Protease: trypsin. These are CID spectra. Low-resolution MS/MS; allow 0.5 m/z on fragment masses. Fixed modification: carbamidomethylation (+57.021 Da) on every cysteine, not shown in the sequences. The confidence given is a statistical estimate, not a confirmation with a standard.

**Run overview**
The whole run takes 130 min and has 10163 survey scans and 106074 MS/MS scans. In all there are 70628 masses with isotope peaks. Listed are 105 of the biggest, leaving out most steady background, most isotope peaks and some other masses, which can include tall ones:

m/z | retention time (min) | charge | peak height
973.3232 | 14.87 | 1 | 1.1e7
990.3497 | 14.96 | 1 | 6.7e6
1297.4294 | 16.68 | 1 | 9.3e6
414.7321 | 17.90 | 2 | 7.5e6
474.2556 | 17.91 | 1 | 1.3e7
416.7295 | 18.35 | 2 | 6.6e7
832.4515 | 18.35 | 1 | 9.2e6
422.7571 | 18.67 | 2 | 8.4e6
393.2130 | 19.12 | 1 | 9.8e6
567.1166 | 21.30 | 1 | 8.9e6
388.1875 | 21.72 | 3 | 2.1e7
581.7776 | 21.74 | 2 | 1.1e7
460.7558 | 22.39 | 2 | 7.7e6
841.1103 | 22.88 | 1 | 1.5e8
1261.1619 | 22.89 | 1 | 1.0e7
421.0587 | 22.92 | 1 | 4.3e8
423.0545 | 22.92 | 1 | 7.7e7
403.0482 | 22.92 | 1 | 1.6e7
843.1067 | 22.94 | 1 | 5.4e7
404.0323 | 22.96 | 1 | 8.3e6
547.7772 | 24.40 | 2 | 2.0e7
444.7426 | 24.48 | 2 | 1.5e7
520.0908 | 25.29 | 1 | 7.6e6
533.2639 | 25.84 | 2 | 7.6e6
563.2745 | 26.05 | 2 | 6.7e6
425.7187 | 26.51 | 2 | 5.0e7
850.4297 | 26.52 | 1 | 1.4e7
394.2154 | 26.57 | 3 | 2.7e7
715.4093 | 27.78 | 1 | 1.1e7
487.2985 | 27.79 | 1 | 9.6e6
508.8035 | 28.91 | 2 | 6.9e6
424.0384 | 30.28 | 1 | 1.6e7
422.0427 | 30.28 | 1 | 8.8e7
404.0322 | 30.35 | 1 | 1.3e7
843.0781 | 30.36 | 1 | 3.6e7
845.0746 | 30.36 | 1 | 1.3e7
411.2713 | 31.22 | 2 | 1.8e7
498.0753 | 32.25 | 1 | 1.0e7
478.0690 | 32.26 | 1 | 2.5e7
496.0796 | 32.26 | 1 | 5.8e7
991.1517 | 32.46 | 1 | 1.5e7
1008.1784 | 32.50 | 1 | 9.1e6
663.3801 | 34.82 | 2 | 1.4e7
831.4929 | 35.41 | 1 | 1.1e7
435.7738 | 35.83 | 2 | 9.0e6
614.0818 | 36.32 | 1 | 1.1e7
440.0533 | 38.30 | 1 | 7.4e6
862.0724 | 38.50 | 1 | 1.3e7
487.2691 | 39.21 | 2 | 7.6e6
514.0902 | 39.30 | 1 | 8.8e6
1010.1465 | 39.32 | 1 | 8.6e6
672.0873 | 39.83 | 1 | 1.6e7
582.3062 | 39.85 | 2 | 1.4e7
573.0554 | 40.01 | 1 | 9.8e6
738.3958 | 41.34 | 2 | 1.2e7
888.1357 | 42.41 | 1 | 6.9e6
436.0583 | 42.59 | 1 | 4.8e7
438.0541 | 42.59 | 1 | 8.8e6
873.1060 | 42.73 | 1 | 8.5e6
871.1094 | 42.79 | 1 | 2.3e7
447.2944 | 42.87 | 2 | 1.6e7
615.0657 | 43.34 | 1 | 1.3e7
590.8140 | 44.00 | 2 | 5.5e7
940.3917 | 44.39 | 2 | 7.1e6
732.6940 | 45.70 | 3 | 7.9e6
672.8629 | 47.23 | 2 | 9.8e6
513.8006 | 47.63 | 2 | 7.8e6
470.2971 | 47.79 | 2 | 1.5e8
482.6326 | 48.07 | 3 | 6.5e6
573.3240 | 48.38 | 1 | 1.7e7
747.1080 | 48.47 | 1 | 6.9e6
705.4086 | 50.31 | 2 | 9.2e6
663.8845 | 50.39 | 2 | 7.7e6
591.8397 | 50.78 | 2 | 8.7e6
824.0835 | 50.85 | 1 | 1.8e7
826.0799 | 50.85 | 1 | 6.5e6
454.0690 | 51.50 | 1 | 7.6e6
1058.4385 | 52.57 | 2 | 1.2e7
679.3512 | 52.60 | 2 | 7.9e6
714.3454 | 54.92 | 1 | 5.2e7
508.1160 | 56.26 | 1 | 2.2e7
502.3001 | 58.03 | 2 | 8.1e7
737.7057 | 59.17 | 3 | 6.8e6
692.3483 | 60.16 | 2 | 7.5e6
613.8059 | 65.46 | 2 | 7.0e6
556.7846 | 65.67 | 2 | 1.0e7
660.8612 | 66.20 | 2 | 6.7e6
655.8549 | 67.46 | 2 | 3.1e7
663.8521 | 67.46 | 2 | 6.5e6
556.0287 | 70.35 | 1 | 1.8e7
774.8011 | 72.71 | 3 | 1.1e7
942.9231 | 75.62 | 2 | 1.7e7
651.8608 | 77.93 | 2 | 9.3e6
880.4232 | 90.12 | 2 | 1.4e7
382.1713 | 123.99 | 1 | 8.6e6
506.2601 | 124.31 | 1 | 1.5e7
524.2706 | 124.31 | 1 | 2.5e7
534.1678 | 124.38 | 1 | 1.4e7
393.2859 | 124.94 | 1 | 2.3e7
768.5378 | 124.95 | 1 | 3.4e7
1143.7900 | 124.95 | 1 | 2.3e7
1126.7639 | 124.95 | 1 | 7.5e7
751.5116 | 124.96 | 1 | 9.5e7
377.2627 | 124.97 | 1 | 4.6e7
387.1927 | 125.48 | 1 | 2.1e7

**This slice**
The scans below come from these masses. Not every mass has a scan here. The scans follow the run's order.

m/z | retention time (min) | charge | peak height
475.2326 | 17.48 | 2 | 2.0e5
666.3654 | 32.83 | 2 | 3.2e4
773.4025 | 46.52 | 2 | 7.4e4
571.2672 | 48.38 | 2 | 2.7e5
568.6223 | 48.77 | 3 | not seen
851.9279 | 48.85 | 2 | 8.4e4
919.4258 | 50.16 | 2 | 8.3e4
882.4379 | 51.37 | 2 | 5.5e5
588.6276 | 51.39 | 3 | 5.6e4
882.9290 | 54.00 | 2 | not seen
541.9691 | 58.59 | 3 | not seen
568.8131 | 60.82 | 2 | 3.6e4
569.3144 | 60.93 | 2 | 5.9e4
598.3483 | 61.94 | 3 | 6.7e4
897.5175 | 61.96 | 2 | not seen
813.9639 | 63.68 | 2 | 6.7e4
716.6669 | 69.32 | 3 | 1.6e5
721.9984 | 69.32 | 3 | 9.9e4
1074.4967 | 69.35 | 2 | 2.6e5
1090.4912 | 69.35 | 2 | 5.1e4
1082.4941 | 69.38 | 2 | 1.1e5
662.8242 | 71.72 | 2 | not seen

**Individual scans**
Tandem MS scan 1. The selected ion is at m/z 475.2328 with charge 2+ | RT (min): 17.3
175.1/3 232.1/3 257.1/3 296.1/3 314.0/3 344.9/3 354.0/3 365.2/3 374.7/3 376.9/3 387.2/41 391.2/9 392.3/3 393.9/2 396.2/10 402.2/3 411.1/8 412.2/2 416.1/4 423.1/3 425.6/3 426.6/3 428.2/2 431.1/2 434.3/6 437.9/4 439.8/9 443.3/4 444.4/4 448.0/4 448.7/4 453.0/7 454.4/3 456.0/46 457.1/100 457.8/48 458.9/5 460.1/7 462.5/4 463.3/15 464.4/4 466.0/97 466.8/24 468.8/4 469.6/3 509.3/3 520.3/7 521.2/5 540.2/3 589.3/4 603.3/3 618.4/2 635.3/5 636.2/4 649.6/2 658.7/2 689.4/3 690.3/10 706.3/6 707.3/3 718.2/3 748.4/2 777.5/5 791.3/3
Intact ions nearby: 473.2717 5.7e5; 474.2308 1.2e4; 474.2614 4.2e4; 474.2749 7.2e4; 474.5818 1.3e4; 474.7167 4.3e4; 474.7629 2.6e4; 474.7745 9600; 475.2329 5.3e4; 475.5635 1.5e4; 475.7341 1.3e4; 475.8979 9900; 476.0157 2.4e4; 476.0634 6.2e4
Annotated peaks: 175.1 = y1, 589.3 = y5, 690.3 = y6, 791.3 = y7, 396.2 = y7 2+, 439.8 = y8 2+, 718.2 = b7, 443.3 = y4-NH3, 387.2 = y7-H2O 2+, 466.0 = precursor-H2O 2+
Peptide call: ASTTEDIGR
How sure: very likely, 95%
Close rivals: none in contention

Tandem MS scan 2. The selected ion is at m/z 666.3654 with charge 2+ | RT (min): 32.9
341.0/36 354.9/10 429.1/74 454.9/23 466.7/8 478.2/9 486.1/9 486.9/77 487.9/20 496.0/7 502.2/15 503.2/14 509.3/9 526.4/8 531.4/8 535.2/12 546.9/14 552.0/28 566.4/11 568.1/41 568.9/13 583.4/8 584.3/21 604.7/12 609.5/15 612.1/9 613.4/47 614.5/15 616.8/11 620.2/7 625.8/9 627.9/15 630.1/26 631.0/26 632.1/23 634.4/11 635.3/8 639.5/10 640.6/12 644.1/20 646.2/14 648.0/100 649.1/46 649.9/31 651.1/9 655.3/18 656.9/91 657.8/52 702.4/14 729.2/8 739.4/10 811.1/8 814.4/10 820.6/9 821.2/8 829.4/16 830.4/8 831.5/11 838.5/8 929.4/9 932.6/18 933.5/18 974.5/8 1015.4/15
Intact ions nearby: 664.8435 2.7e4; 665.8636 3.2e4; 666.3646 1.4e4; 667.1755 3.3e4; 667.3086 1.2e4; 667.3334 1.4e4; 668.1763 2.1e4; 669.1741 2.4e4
Annotated peaks: 702.4 = y6, 831.5 = y7, 932.6 = y8, 552.0 = y10 2+, 609.5 = y11 2+, 656.9 = precursor-H2O 2+
Peptide call: LDGLTEAQIDKK picked at isotope +1
How sure: near certain, 99%
Close rivals: none in contention

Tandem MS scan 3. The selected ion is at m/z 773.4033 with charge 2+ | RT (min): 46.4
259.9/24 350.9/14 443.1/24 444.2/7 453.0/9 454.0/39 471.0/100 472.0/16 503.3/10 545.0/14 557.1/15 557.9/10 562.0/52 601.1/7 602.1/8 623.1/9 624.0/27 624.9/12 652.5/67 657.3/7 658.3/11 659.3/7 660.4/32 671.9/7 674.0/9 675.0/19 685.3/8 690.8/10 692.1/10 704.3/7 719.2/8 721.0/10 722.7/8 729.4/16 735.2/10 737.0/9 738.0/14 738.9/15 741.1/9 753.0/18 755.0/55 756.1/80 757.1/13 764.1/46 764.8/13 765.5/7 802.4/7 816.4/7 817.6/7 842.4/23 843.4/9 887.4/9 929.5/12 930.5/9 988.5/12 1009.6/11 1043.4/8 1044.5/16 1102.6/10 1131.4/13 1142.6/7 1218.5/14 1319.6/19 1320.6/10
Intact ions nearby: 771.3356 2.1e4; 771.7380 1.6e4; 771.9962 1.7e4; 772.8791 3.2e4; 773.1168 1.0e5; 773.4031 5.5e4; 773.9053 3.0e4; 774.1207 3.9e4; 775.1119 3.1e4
Annotated peaks: 503.3 = y5, 842.4 = y8, 929.5 = y9, 1044.5 = y10, 1131.4 = y11, 1218.5 = y12, 1319.6 = y13, 660.4 = y13 2+, 704.3 = b7, 1043.4 = b10, 1142.6 = b11, 764.1 = precursor-H2O 2+, 843.4 = y8 13C, 930.5 = y9 13C, 1320.6 = y13 13C
Peptide call: IITSSDSPLEVEAGK
How sure: near certain, 98%
Close rivals: none in contention

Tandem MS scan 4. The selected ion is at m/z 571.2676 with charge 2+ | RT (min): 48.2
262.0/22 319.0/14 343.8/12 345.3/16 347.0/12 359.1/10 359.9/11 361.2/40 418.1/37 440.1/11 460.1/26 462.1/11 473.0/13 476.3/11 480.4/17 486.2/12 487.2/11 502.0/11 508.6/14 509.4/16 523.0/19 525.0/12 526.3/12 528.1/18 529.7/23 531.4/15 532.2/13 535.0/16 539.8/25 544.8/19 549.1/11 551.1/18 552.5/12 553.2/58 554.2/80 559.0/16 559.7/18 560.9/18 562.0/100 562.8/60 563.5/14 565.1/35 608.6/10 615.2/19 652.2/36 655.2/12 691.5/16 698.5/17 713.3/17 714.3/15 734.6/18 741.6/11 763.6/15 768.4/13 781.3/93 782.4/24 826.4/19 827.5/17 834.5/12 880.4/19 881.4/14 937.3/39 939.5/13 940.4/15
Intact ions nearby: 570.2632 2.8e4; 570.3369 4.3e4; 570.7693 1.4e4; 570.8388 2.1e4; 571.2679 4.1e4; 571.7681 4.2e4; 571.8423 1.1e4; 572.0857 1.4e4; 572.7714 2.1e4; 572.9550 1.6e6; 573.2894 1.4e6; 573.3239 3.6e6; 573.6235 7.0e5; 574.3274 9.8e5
Annotated peaks: 418.1 = y4, 565.1 = y5, 652.2 = y6, 781.3 = y7, 880.4 = y8, 937.3 = y9, 262.0 = b3, 361.2 = y3 or b4, 562.0 = precursor-H2O 2+, 782.4 = y7 13C, 881.4 = y8 13C
Peptide call: GFGVESFGADR
How sure: near certain, 99%
Close rivals: none in contention

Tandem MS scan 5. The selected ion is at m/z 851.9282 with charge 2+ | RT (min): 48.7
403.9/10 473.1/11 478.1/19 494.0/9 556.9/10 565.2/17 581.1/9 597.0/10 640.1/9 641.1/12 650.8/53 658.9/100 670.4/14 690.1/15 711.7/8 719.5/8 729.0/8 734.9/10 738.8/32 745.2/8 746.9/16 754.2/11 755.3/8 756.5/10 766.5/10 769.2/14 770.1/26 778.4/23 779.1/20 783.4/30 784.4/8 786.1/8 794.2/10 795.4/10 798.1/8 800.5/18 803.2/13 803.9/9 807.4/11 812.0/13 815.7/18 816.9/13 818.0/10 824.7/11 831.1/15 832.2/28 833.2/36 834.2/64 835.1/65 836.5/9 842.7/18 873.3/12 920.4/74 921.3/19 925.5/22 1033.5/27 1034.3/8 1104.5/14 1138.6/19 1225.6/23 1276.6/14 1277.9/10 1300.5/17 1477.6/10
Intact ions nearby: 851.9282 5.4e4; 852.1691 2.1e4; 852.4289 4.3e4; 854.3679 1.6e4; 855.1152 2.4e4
Annotated peaks: 478.1 = y4, 565.2 = y5, 778.4 = y7, 920.4 = y9, 1033.5 = y10, 1104.5 = y11, 1276.6 = y13, 738.8 = y15 2+, 670.4 = b7, 783.4 = b8, 925.5 = b10, 1138.6 = b12, 1225.6 = b13, 836.5 = b9-H2O, 784.4 = b8 13C, 921.3 = y9 13C, 1034.3 = y10 13C
Peptide call: LIAEGDAIAANVSSEDK
How sure: near certain, 99%
Close rivals: none in contention

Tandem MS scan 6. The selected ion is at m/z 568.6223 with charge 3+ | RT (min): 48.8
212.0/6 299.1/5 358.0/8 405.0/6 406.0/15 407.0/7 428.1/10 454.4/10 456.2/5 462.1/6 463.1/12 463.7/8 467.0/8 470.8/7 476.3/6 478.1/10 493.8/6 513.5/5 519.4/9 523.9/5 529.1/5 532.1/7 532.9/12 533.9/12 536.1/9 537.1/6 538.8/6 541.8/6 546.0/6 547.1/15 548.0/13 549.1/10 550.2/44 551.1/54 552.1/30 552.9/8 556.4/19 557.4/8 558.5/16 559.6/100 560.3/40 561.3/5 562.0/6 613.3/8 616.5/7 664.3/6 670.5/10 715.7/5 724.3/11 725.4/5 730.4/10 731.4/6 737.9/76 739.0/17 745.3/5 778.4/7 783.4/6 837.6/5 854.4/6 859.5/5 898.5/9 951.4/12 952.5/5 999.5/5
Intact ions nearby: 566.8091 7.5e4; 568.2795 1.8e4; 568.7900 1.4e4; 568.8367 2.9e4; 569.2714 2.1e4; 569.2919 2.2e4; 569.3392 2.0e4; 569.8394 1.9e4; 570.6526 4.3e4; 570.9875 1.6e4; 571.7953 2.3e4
Annotated peaks: 478.1 = y4, 664.3 = y6, 778.4 = y7, 670.5 = b7, 783.4 = b8, 854.4 = b9, 428.1 = b9 2+, 463.1 = b10 2+, 613.3 = b13 2+, 454.4 = b10-H2O 2+
Peptide call: LIAEGDAIAANVSSEDK picked at isotope +1
How sure: very likely, 85%
Close rivals: none of these, long shot, 15%

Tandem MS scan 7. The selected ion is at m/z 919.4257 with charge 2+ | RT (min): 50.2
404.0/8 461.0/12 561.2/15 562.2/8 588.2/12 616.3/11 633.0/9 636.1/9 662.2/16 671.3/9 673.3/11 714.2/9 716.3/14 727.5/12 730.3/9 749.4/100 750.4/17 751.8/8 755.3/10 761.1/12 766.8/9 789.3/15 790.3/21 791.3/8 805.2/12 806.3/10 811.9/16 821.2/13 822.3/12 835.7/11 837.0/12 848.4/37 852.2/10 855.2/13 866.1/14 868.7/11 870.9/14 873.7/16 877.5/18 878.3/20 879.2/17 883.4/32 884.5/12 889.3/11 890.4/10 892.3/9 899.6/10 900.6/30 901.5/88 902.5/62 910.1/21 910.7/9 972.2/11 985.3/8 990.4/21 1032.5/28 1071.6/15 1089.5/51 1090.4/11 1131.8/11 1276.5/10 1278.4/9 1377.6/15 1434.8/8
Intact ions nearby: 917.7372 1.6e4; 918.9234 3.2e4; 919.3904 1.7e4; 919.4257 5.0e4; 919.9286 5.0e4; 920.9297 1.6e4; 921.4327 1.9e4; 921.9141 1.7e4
Annotated peaks: 561.2 = y4, 662.2 = y5, 749.4 = y6, 848.4 = y7, 1032.5 = y9, 806.3 = b7, 990.4 = b9, 1089.5 = b10, 901.5 = b8-H2O or y8-H2O, 750.4 = y6 13C, 1090.4 = b10 13C
Peptide call: LEESTDMLAVSTEQER
How sure: very likely, 90%
Close rivals: none in contention

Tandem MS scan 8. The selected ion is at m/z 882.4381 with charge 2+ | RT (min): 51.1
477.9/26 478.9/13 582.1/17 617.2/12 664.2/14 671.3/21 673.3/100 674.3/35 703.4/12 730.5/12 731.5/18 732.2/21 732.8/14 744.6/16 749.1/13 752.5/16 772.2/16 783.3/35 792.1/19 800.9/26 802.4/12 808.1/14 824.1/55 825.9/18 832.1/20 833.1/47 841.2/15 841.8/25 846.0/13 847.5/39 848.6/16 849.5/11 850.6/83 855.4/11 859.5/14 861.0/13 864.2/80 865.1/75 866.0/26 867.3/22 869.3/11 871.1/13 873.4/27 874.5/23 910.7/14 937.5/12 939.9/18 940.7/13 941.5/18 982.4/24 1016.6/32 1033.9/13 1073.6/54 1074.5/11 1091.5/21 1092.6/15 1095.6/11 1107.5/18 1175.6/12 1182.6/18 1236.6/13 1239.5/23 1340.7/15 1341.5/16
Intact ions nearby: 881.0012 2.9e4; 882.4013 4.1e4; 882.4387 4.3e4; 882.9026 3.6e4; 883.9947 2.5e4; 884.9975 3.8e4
Annotated peaks: 673.3 = y6, 772.2 = y7, 1016.6 = y9, 1236.6 = y11, 732.8 = y13 2+, 783.3 = y14 2+, 833.1 = y15 2+, 1091.5 = b10, 730.5 = b7-H2O, 1073.6 = b10-H2O, 873.4 = precursor-H2O 2+, 674.3 = y6 13C, 1074.5 = b10-H2O 13C, 1092.6 = b10 13C
Peptide call: VVTIDGYEDVPVNSEK
How sure: very likely, 90%
Close rivals: none in contention

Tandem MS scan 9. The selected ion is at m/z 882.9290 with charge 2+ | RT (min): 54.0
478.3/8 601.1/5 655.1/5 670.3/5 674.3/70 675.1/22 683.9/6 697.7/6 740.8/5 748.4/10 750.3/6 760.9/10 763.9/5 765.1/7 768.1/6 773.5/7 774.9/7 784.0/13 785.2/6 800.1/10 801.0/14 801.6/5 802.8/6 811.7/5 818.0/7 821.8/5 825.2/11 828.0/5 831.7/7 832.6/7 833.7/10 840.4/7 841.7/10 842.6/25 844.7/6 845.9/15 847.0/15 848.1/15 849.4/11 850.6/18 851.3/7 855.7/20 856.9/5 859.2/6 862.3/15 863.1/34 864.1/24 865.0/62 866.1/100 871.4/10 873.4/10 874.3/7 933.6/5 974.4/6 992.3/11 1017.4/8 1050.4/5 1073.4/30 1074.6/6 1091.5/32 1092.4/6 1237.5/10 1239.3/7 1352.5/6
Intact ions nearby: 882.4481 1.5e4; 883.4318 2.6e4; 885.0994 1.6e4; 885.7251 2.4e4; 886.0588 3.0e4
Annotated peaks: 478.3 = y4, 674.3 = y6, 773.5 = y7, 1017.4 = y9, 1237.5 = y11, 1352.5 = y12, 784.0 = y14 2+, 833.7 = y15 2+, 748.4 = b7, 992.3 = b9, 1091.5 = b10, 871.4 = y8-NH3, 974.4 = b9-H2O, 1073.4 = b10-H2O, 849.4 = a8, 675.1 = y6 13C, 1074.6 = b10-H2O 13C, 1092.4 = b10 13C
Peptide call: VVTIDGYEDVPVN[Deamidated]SEK
How sure: very likely, 90%
Close rivals: none in contention

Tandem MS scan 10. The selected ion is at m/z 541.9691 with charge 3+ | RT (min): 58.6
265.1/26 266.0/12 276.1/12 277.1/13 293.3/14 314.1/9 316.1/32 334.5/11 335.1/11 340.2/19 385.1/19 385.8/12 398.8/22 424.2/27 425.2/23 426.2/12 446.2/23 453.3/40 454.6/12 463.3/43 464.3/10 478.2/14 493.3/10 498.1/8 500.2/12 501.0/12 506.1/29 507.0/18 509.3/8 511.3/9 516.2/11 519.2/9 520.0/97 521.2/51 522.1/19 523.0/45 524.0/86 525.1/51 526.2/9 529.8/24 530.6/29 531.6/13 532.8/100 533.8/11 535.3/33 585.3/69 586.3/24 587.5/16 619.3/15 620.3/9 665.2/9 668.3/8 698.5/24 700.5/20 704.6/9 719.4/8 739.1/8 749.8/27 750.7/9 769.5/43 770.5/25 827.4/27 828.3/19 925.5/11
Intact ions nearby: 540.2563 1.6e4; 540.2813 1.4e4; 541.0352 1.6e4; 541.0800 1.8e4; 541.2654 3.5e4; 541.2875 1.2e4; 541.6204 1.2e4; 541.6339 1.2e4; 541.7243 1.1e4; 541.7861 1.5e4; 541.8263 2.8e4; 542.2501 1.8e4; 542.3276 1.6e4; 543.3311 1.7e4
Annotated peaks: 585.3 = y5, 698.5 = y6, 827.4 = y7, 478.2 = y8 2+, 521.2 = b5, 668.3 = b6, 398.8 = b7 2+, 925.5 = b8, 463.3 = b8 2+, 520.0 = b9 2+, 739.1 = b13 2+, 522.1 = b5 13C, 586.3 = y5 13C
Peptide call: HLAAQFQEIPLDLK picked at isotope +1
How sure: likely, 80%
Close rivals: none of these, long shot, 20%

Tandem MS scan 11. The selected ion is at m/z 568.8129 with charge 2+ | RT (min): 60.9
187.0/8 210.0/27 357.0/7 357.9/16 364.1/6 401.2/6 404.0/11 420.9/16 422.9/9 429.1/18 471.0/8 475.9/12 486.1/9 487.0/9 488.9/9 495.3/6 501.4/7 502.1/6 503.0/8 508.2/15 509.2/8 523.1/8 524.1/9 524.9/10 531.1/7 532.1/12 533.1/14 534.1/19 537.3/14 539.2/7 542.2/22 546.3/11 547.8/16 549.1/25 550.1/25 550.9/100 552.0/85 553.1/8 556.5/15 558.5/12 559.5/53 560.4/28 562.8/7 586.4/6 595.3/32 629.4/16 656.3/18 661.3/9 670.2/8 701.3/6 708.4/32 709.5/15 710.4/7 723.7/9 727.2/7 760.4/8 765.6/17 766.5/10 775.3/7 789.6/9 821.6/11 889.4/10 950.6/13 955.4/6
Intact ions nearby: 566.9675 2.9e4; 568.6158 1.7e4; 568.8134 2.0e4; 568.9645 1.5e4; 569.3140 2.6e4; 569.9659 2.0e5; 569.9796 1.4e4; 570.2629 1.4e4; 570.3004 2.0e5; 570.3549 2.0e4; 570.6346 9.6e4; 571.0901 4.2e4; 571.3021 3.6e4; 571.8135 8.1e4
Annotated peaks: 508.2 = y4, 595.3 = y5, 708.4 = y6, 821.6 = y7, 950.6 = y8, 475.9 = y8 2+, 187.0 = b2, 429.1 = b4, 542.2 = b5, 629.4 = b6, 889.4 = b8, 401.2 = a4, 559.5 = precursor-H2O 2+, 709.5 = y6 13C
Peptide call: GEEIISFITK
How sure: near certain, 99%
Close rivals: none in contention

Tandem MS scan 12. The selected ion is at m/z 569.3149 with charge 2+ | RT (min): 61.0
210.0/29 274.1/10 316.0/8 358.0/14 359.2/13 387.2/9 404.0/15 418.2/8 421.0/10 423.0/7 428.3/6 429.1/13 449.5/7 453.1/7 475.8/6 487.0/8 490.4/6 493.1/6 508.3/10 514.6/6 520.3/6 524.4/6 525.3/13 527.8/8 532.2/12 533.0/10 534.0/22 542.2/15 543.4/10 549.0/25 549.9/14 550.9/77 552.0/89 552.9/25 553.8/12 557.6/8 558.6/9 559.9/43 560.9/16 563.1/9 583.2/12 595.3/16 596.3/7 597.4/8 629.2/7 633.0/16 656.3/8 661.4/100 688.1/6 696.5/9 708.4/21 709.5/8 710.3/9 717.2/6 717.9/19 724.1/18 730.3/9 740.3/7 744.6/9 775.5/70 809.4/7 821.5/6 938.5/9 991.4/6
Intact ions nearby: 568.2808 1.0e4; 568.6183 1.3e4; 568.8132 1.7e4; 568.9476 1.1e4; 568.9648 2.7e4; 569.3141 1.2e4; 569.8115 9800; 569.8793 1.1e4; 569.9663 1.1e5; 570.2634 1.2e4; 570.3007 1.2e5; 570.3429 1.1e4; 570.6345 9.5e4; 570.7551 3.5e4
Annotated peaks: 508.3 = y4, 595.3 = y5, 708.4 = y6, 821.5 = y7, 475.8 = y8 2+, 316.0 = b3, 429.1 = b4, 542.2 = b5, 629.2 = b6, 490.4 = y4-H2O, 524.4 = b5-H2O, 559.9 = precursor-H2O 2+, 596.3 = y5 13C, 709.5 = y6 13C
Peptide call: GEEIISFITK picked at isotope +1
How sure: very likely, 85%
Close rivals: none of these, long shot, 15%

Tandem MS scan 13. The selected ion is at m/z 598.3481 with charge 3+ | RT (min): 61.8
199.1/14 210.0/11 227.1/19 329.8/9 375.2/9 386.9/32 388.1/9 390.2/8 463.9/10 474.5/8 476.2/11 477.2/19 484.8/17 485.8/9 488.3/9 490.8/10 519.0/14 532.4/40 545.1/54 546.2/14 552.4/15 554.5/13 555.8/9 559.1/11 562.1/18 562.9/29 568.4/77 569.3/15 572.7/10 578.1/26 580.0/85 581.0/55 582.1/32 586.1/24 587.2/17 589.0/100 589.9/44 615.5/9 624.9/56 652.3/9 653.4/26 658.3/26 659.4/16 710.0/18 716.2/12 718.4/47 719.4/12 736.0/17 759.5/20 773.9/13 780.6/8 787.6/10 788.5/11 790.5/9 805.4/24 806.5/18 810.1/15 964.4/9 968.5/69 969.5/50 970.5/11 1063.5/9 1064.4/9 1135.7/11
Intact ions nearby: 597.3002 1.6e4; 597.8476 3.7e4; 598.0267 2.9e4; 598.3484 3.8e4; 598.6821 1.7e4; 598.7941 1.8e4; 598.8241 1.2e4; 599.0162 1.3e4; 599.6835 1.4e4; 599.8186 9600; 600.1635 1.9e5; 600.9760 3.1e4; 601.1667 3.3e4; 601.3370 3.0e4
Annotated peaks: 375.2 = y3, 488.3 = y4, 545.1 = y5, 658.3 = y6, 329.8 = y6 2+, 652.3 = b6, 519.0 = b9 2+, 1135.7 = b10, 568.4 = b10 2+, 624.9 = b11 2+, 653.4 = b12 2+, 710.0 = b13 2+, 759.5 = b14 2+, 810.1 = b15 2+, 546.2 = y5 13C
Peptide call: IPVVNEQQQVIGIVTR
How sure: very likely, 90%
Close rivals: none in contention

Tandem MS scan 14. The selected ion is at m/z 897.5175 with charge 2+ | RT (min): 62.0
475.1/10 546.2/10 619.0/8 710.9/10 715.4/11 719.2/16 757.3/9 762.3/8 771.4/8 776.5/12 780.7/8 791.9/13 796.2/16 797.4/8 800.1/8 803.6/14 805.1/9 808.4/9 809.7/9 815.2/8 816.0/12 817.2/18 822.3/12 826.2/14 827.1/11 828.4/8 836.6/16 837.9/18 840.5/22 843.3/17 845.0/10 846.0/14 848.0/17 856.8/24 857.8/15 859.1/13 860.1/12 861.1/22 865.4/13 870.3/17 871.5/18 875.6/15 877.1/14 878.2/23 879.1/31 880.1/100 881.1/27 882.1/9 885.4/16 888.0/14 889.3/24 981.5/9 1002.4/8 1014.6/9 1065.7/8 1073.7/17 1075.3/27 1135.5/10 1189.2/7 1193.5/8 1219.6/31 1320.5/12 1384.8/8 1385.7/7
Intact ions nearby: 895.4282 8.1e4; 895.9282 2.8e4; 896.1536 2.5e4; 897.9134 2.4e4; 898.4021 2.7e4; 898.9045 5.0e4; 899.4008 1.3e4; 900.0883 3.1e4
Annotated peaks: 757.3 = y7, 885.4 = y8, 1384.8 = y12, 791.9 = y14 2+, 840.5 = y15 2+, 1135.5 = b10, 762.3 = b7-H2O, 888.0 = precursor-H2O 2+, 1385.7 = y12 13C
Peptide call: IPVVNEQQQVIGIVTR picked at isotope +1
How sure: likely, 75%
Close rivals: none of these, long shot, 25%

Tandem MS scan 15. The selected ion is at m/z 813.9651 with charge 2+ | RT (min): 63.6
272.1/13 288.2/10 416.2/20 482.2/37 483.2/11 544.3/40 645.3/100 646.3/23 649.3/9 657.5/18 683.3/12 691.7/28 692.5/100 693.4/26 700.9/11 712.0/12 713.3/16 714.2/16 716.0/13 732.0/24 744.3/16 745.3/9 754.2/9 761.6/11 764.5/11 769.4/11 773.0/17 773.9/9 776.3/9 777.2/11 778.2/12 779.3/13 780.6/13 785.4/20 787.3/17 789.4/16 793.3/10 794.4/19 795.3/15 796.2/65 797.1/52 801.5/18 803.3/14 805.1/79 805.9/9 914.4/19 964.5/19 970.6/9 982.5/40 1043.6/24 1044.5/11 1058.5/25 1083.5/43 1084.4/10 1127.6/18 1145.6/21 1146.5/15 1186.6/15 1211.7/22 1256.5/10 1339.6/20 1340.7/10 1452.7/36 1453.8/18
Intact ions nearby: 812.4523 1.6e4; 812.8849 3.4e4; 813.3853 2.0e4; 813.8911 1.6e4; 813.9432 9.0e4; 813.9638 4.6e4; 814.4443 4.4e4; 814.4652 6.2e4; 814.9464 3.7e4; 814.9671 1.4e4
Annotated peaks: 272.1 = y2, 482.2 = y4, 645.3 = y5, 744.3 = y6, 1058.5 = y10, 1186.6 = y11, 700.9 = y13 2+, 683.3 = b7, 982.5 = b10, 1145.6 = b11, 1452.7 = b14, 794.4 = b8-H2O, 964.5 = b10-H2O, 1127.6 = b11-H2O, 805.1 = precursor-H2O 2+, 483.2 = y4 13C, 646.3 = y5 13C, 745.3 = y6 13C, 1146.5 = b11 13C, 1453.8 = b14 13C
Peptide call: ILTLQGGEAVYPLPR
How sure: near certain, 99%
Close rivals: none in contention

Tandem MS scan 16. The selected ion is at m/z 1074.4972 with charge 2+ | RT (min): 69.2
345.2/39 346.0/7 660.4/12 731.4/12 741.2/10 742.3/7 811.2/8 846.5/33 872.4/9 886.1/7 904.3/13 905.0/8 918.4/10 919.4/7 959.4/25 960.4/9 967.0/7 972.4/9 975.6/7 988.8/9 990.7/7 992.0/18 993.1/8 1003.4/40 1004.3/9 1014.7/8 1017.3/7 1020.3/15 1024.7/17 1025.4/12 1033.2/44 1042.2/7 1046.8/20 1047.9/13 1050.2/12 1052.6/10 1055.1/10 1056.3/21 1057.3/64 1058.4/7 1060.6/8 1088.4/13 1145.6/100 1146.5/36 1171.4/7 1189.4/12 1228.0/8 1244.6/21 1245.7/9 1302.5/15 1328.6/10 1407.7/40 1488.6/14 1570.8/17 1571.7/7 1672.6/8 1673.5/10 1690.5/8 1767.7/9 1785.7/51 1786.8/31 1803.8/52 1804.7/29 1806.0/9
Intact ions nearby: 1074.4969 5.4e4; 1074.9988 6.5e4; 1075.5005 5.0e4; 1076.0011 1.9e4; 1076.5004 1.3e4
Annotated peaks: 345.2 = y3, 660.4 = y6, 731.4 = y7, 846.5 = y8, 1088.4 = y10, 1145.6 = y11, 1244.6 = y12, 1407.7 = y13, 1570.8 = y14, 741.2 = b6, 904.3 = b7, 1003.4 = b8, 1189.4 = b10, 1302.5 = b11, 1488.6 = b13, 1803.8 = b16, 1171.4 = b10-H2O, 1672.6 = b15-H2O, 1785.7 = b16-H2O, 1004.3 = b8 13C, 1146.5 = y11 13C, 1245.7 = y12 13C, 1673.5 = b15-H2O 13C, 1786.8 = b16-H2O 13C, 1804.7 = b16 13C
Peptide call: AMMDEYYVGEIDATTIPTK
How sure: near certain, 99%
Close rivals: none in contention

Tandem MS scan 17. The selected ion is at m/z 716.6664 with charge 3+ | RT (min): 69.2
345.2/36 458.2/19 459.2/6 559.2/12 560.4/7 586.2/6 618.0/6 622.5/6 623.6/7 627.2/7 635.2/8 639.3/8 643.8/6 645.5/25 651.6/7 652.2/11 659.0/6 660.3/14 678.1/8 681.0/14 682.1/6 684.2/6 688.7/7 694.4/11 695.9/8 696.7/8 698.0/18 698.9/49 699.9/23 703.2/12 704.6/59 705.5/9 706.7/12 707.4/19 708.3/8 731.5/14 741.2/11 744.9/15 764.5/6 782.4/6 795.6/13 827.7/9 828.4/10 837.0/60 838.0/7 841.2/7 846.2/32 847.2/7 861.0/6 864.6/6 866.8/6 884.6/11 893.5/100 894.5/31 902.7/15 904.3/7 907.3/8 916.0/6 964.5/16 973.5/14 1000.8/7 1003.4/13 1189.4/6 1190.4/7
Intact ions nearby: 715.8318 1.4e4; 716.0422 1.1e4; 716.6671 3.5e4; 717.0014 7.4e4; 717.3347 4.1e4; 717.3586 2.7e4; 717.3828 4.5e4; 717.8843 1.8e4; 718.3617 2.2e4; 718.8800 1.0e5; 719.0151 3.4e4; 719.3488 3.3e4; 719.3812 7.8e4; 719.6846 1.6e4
Same neutral mass as scan 16, at another charge and at about the same time. The peaks in common include scan 16's b6, b7, b8, b10, y3, y6 and y7.
Annotated peaks: 345.2 = y3, 458.2 = y4, 559.2 = y5, 660.3 = y6, 731.5 = y7, 704.6 = y13 2+, 973.5 = y17 2+, 741.2 = b6, 904.3 = b7, 1003.4 = b8, 1189.4 = b10, 652.2 = b11 2+, 744.9 = b13 2+, 795.6 = b14 2+, 902.7 = b16 2+, 828.4 = y8-H2O, 964.5 = y17-H2O 2+, 586.2 = b10-H2O 2+, 837.0 = b15-H2O 2+, 893.5 = b16-H2O 2+, 846.2 = b15 2+ or y8, 459.2 = y4 13C
Peptide call: AMMDEYYVGEIDATTIPTK
How sure: near certain, 99%
Close rivals: none in contention

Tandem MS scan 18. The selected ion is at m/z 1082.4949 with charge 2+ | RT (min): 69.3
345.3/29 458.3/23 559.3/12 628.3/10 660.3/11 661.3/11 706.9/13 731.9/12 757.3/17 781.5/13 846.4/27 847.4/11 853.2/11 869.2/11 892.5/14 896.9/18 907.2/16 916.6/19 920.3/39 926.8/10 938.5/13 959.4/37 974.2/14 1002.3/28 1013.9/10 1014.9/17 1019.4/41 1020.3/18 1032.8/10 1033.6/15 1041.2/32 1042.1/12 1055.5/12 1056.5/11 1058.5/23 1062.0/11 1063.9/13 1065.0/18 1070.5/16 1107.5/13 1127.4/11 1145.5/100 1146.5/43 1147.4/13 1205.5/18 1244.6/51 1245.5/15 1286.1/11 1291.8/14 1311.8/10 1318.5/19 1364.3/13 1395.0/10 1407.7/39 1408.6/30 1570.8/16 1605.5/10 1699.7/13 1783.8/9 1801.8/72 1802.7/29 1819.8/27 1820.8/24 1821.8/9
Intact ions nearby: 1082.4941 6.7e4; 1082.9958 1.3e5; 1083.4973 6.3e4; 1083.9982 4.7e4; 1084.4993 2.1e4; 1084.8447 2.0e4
Compared with scan 16, the neutral mass is about 16.00 Da heavier. Shared peaks include that scan's y3, y6, y8, y11, y12, y13 and y14. Moved by the same mass: that scan's b6 to 757.3, b7 to 920.3, b8 to 1019.4, b10 to 1205.5, b11 to 1318.5.
Annotated peaks: 345.3 = y3, 458.3 = y4, 559.3 = y5, 660.3 = y6, 846.4 = y8, 959.4 = y9, 1145.5 = y11, 1244.6 = y12, 1407.7 = y13, 1570.8 = y14, 1699.7 = y15, 757.3 = b6, 920.3 = b7, 1019.4 = b8, 1205.5 = b10, 1318.5 = b11, 1819.8 = b16, 1801.8 = b16-H2O, 847.4 = y8 13C, 1020.3 = b8 13C, 1146.5 = y11 13C, 1245.5 = y12 13C, 1408.6 = y13 13C, 1802.7 = b16-H2O 13C, 1820.8 = b16 13C
Peptide call: AM[Oxidation]MDEYYVGEIDATTIPTK
How sure: toss-up, 55%
Close rivals: AMM[Oxidation]DEYYVGEIDATTIPTK, toss-up, 40%
Too few site-determining ions to place the modification firmly.

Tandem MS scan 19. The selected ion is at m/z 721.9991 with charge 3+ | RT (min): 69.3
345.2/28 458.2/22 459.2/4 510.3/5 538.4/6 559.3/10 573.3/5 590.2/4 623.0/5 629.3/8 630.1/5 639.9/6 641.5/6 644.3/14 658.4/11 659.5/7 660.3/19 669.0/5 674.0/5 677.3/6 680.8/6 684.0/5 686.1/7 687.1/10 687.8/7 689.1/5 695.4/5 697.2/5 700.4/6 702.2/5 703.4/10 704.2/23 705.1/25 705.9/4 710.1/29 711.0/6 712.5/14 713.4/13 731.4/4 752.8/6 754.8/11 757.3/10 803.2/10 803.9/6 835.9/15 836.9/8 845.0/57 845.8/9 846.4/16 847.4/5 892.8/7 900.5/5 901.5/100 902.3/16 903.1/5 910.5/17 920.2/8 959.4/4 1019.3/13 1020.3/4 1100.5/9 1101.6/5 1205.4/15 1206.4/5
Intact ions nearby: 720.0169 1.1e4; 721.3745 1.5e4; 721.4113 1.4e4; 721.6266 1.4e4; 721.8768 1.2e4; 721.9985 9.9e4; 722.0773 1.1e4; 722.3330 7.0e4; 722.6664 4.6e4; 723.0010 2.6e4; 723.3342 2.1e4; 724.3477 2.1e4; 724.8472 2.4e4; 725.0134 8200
Relative to scan 16, this peptide measures about 16.00 Da heavier. Recurring here: scan 16's y3, y6, y7 and y8. Shifted by that mass: scan 16's b6 to 757.3, b7 to 920.2, b8 to 1019.3, b10 to 1205.4.
Annotated peaks: 345.2 = y3, 458.2 = y4, 559.3 = y5, 660.3 = y6, 731.4 = y7, 846.4 = y8, 959.4 = y9, 573.3 = y11 2+, 623.0 = y12 2+, 704.2 = y13 2+, 757.3 = b6, 920.2 = b7, 1019.3 = b8, 1205.4 = b10, 752.8 = b13 2+, 803.2 = b14 2+, 910.5 = b16 2+, 845.0 = b15-H2O 2+, 901.5 = b16-H2O 2+, 459.2 = y4 13C, 847.4 = y8 13C, 1020.3 = b8 13C, 1206.4 = b10 13C
Peptide call: AMM[Oxidation]DEYYVGEIDATTIPTK
How sure: toss-up, 55%
Close rivals: AM[Oxidation]MDEYYVGEIDATTIPTK, toss-up, 45%
Too few site-determining ions to place the modification firmly.

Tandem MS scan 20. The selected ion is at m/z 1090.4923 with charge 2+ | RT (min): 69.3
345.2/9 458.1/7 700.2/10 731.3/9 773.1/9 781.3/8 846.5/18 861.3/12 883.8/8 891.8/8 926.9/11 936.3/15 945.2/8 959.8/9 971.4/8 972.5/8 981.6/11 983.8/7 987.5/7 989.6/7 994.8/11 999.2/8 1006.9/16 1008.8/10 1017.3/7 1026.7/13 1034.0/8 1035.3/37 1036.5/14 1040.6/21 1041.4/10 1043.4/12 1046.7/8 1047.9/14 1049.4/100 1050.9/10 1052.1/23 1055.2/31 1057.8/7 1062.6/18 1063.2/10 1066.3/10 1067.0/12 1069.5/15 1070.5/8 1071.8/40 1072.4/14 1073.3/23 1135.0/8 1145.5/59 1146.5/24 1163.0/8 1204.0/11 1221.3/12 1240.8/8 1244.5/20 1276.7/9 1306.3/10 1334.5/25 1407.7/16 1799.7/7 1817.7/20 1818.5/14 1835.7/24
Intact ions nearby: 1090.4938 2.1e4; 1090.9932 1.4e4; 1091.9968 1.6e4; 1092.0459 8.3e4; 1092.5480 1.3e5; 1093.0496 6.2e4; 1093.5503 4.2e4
Against scan 16, this peptide measures about 31.99 Da heavier. Recurring here: scan 16's y3, y7, y8, y11, y12 and y13. Shifted by that mass: scan 16's b6 to 773.1, b7 to 936.3, b8 to 1035.3, b10 to 1221.3, b11 to 1334.5.
Annotated peaks: 345.2 = y3, 458.1 = y4, 731.3 = y7, 846.5 = y8, 1145.5 = y11, 1244.5 = y12, 1407.7 = y13, 981.6 = y17 2+, 1055.2 = y18 2+, 773.1 = b6, 936.3 = b7, 1035.3 = b8, 1221.3 = b10, 1334.5 = b11, 1835.7 = b16, 972.5 = y17-H2O 2+, 1017.3 = b8-H2O, 1817.7 = b16-H2O, 1146.5 = y11 13C, 1818.5 = b16-H2O 13C
Peptide call: AM[Oxidation]M[Oxidation]DEYYVGEIDATTIPTK
How sure: near certain, 99%
Close rivals: none in contention

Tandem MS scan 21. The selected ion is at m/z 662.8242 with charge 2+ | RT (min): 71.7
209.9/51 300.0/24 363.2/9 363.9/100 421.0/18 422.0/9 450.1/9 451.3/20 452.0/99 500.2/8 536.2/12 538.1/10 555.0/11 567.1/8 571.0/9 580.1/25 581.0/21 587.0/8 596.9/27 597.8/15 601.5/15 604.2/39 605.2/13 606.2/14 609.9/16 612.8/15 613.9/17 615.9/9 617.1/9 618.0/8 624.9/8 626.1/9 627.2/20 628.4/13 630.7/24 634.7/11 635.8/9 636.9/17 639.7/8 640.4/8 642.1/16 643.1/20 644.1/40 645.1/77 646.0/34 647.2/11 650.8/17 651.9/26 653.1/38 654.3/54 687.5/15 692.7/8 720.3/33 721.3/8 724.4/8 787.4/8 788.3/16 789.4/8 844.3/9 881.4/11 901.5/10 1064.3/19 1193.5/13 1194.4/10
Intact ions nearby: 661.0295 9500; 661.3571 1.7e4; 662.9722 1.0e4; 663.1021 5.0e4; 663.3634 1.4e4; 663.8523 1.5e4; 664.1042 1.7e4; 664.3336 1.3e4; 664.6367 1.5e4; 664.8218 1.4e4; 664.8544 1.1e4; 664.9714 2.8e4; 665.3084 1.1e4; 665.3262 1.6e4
Annotated peaks: 538.1 = y4, 724.4 = y5, 500.2 = b5, 601.5 = b6, 787.4 = b7, 901.5 = b8, 1064.3 = b9, 1193.5 = b10, 654.3 = precursor-H2O 2+, 1194.4 = b10 13C
Peptide call: LVAESTWNYEI
How sure: very likely, 90%
Close rivals: none in contention

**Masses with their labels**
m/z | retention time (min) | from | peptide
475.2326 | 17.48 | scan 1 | ASTTEDIGR
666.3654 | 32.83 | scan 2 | LDGLTEAQIDKK picked at isotope +1
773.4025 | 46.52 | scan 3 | IITSSDSPLEVEAGK
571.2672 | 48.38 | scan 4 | GFGVESFGADR
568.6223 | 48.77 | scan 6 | LIAEGDAIAANVSSEDK picked at isotope +1
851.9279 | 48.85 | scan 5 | LIAEGDAIAANVSSEDK
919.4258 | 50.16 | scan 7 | LEESTDMLAVSTEQER
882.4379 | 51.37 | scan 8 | VVTIDGYEDVPVNSEK
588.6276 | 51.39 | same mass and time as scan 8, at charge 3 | VVTIDGYEDVPVNSEK
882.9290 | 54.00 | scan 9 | VVTIDGYEDVPVN[Deamidated]SEK
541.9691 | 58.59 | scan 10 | HLAAQFQEIPLDLK picked at isotope +1 (uncertain)
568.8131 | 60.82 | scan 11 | GEEIISFITK
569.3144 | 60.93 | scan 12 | GEEIISFITK picked at isotope +1
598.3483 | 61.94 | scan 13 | IPVVNEQQQVIGIVTR
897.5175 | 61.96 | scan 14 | IPVVNEQQQVIGIVTR picked at isotope +1 (uncertain)
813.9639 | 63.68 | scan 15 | ILTLQGGEAVYPLPR
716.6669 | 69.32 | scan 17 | AMMDEYYVGEIDATTIPTK
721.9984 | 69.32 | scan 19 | AMM[Oxidation]DEYYVGEIDATTIPTK (site uncertain)
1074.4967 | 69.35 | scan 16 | AMMDEYYVGEIDATTIPTK
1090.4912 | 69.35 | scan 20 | AM[Oxidation]M[Oxidation]DEYYVGEIDATTIPTK
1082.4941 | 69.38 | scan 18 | AM[Oxidation]MDEYYVGEIDATTIPTK (site uncertain)
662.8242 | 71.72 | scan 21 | LVAESTWNYEI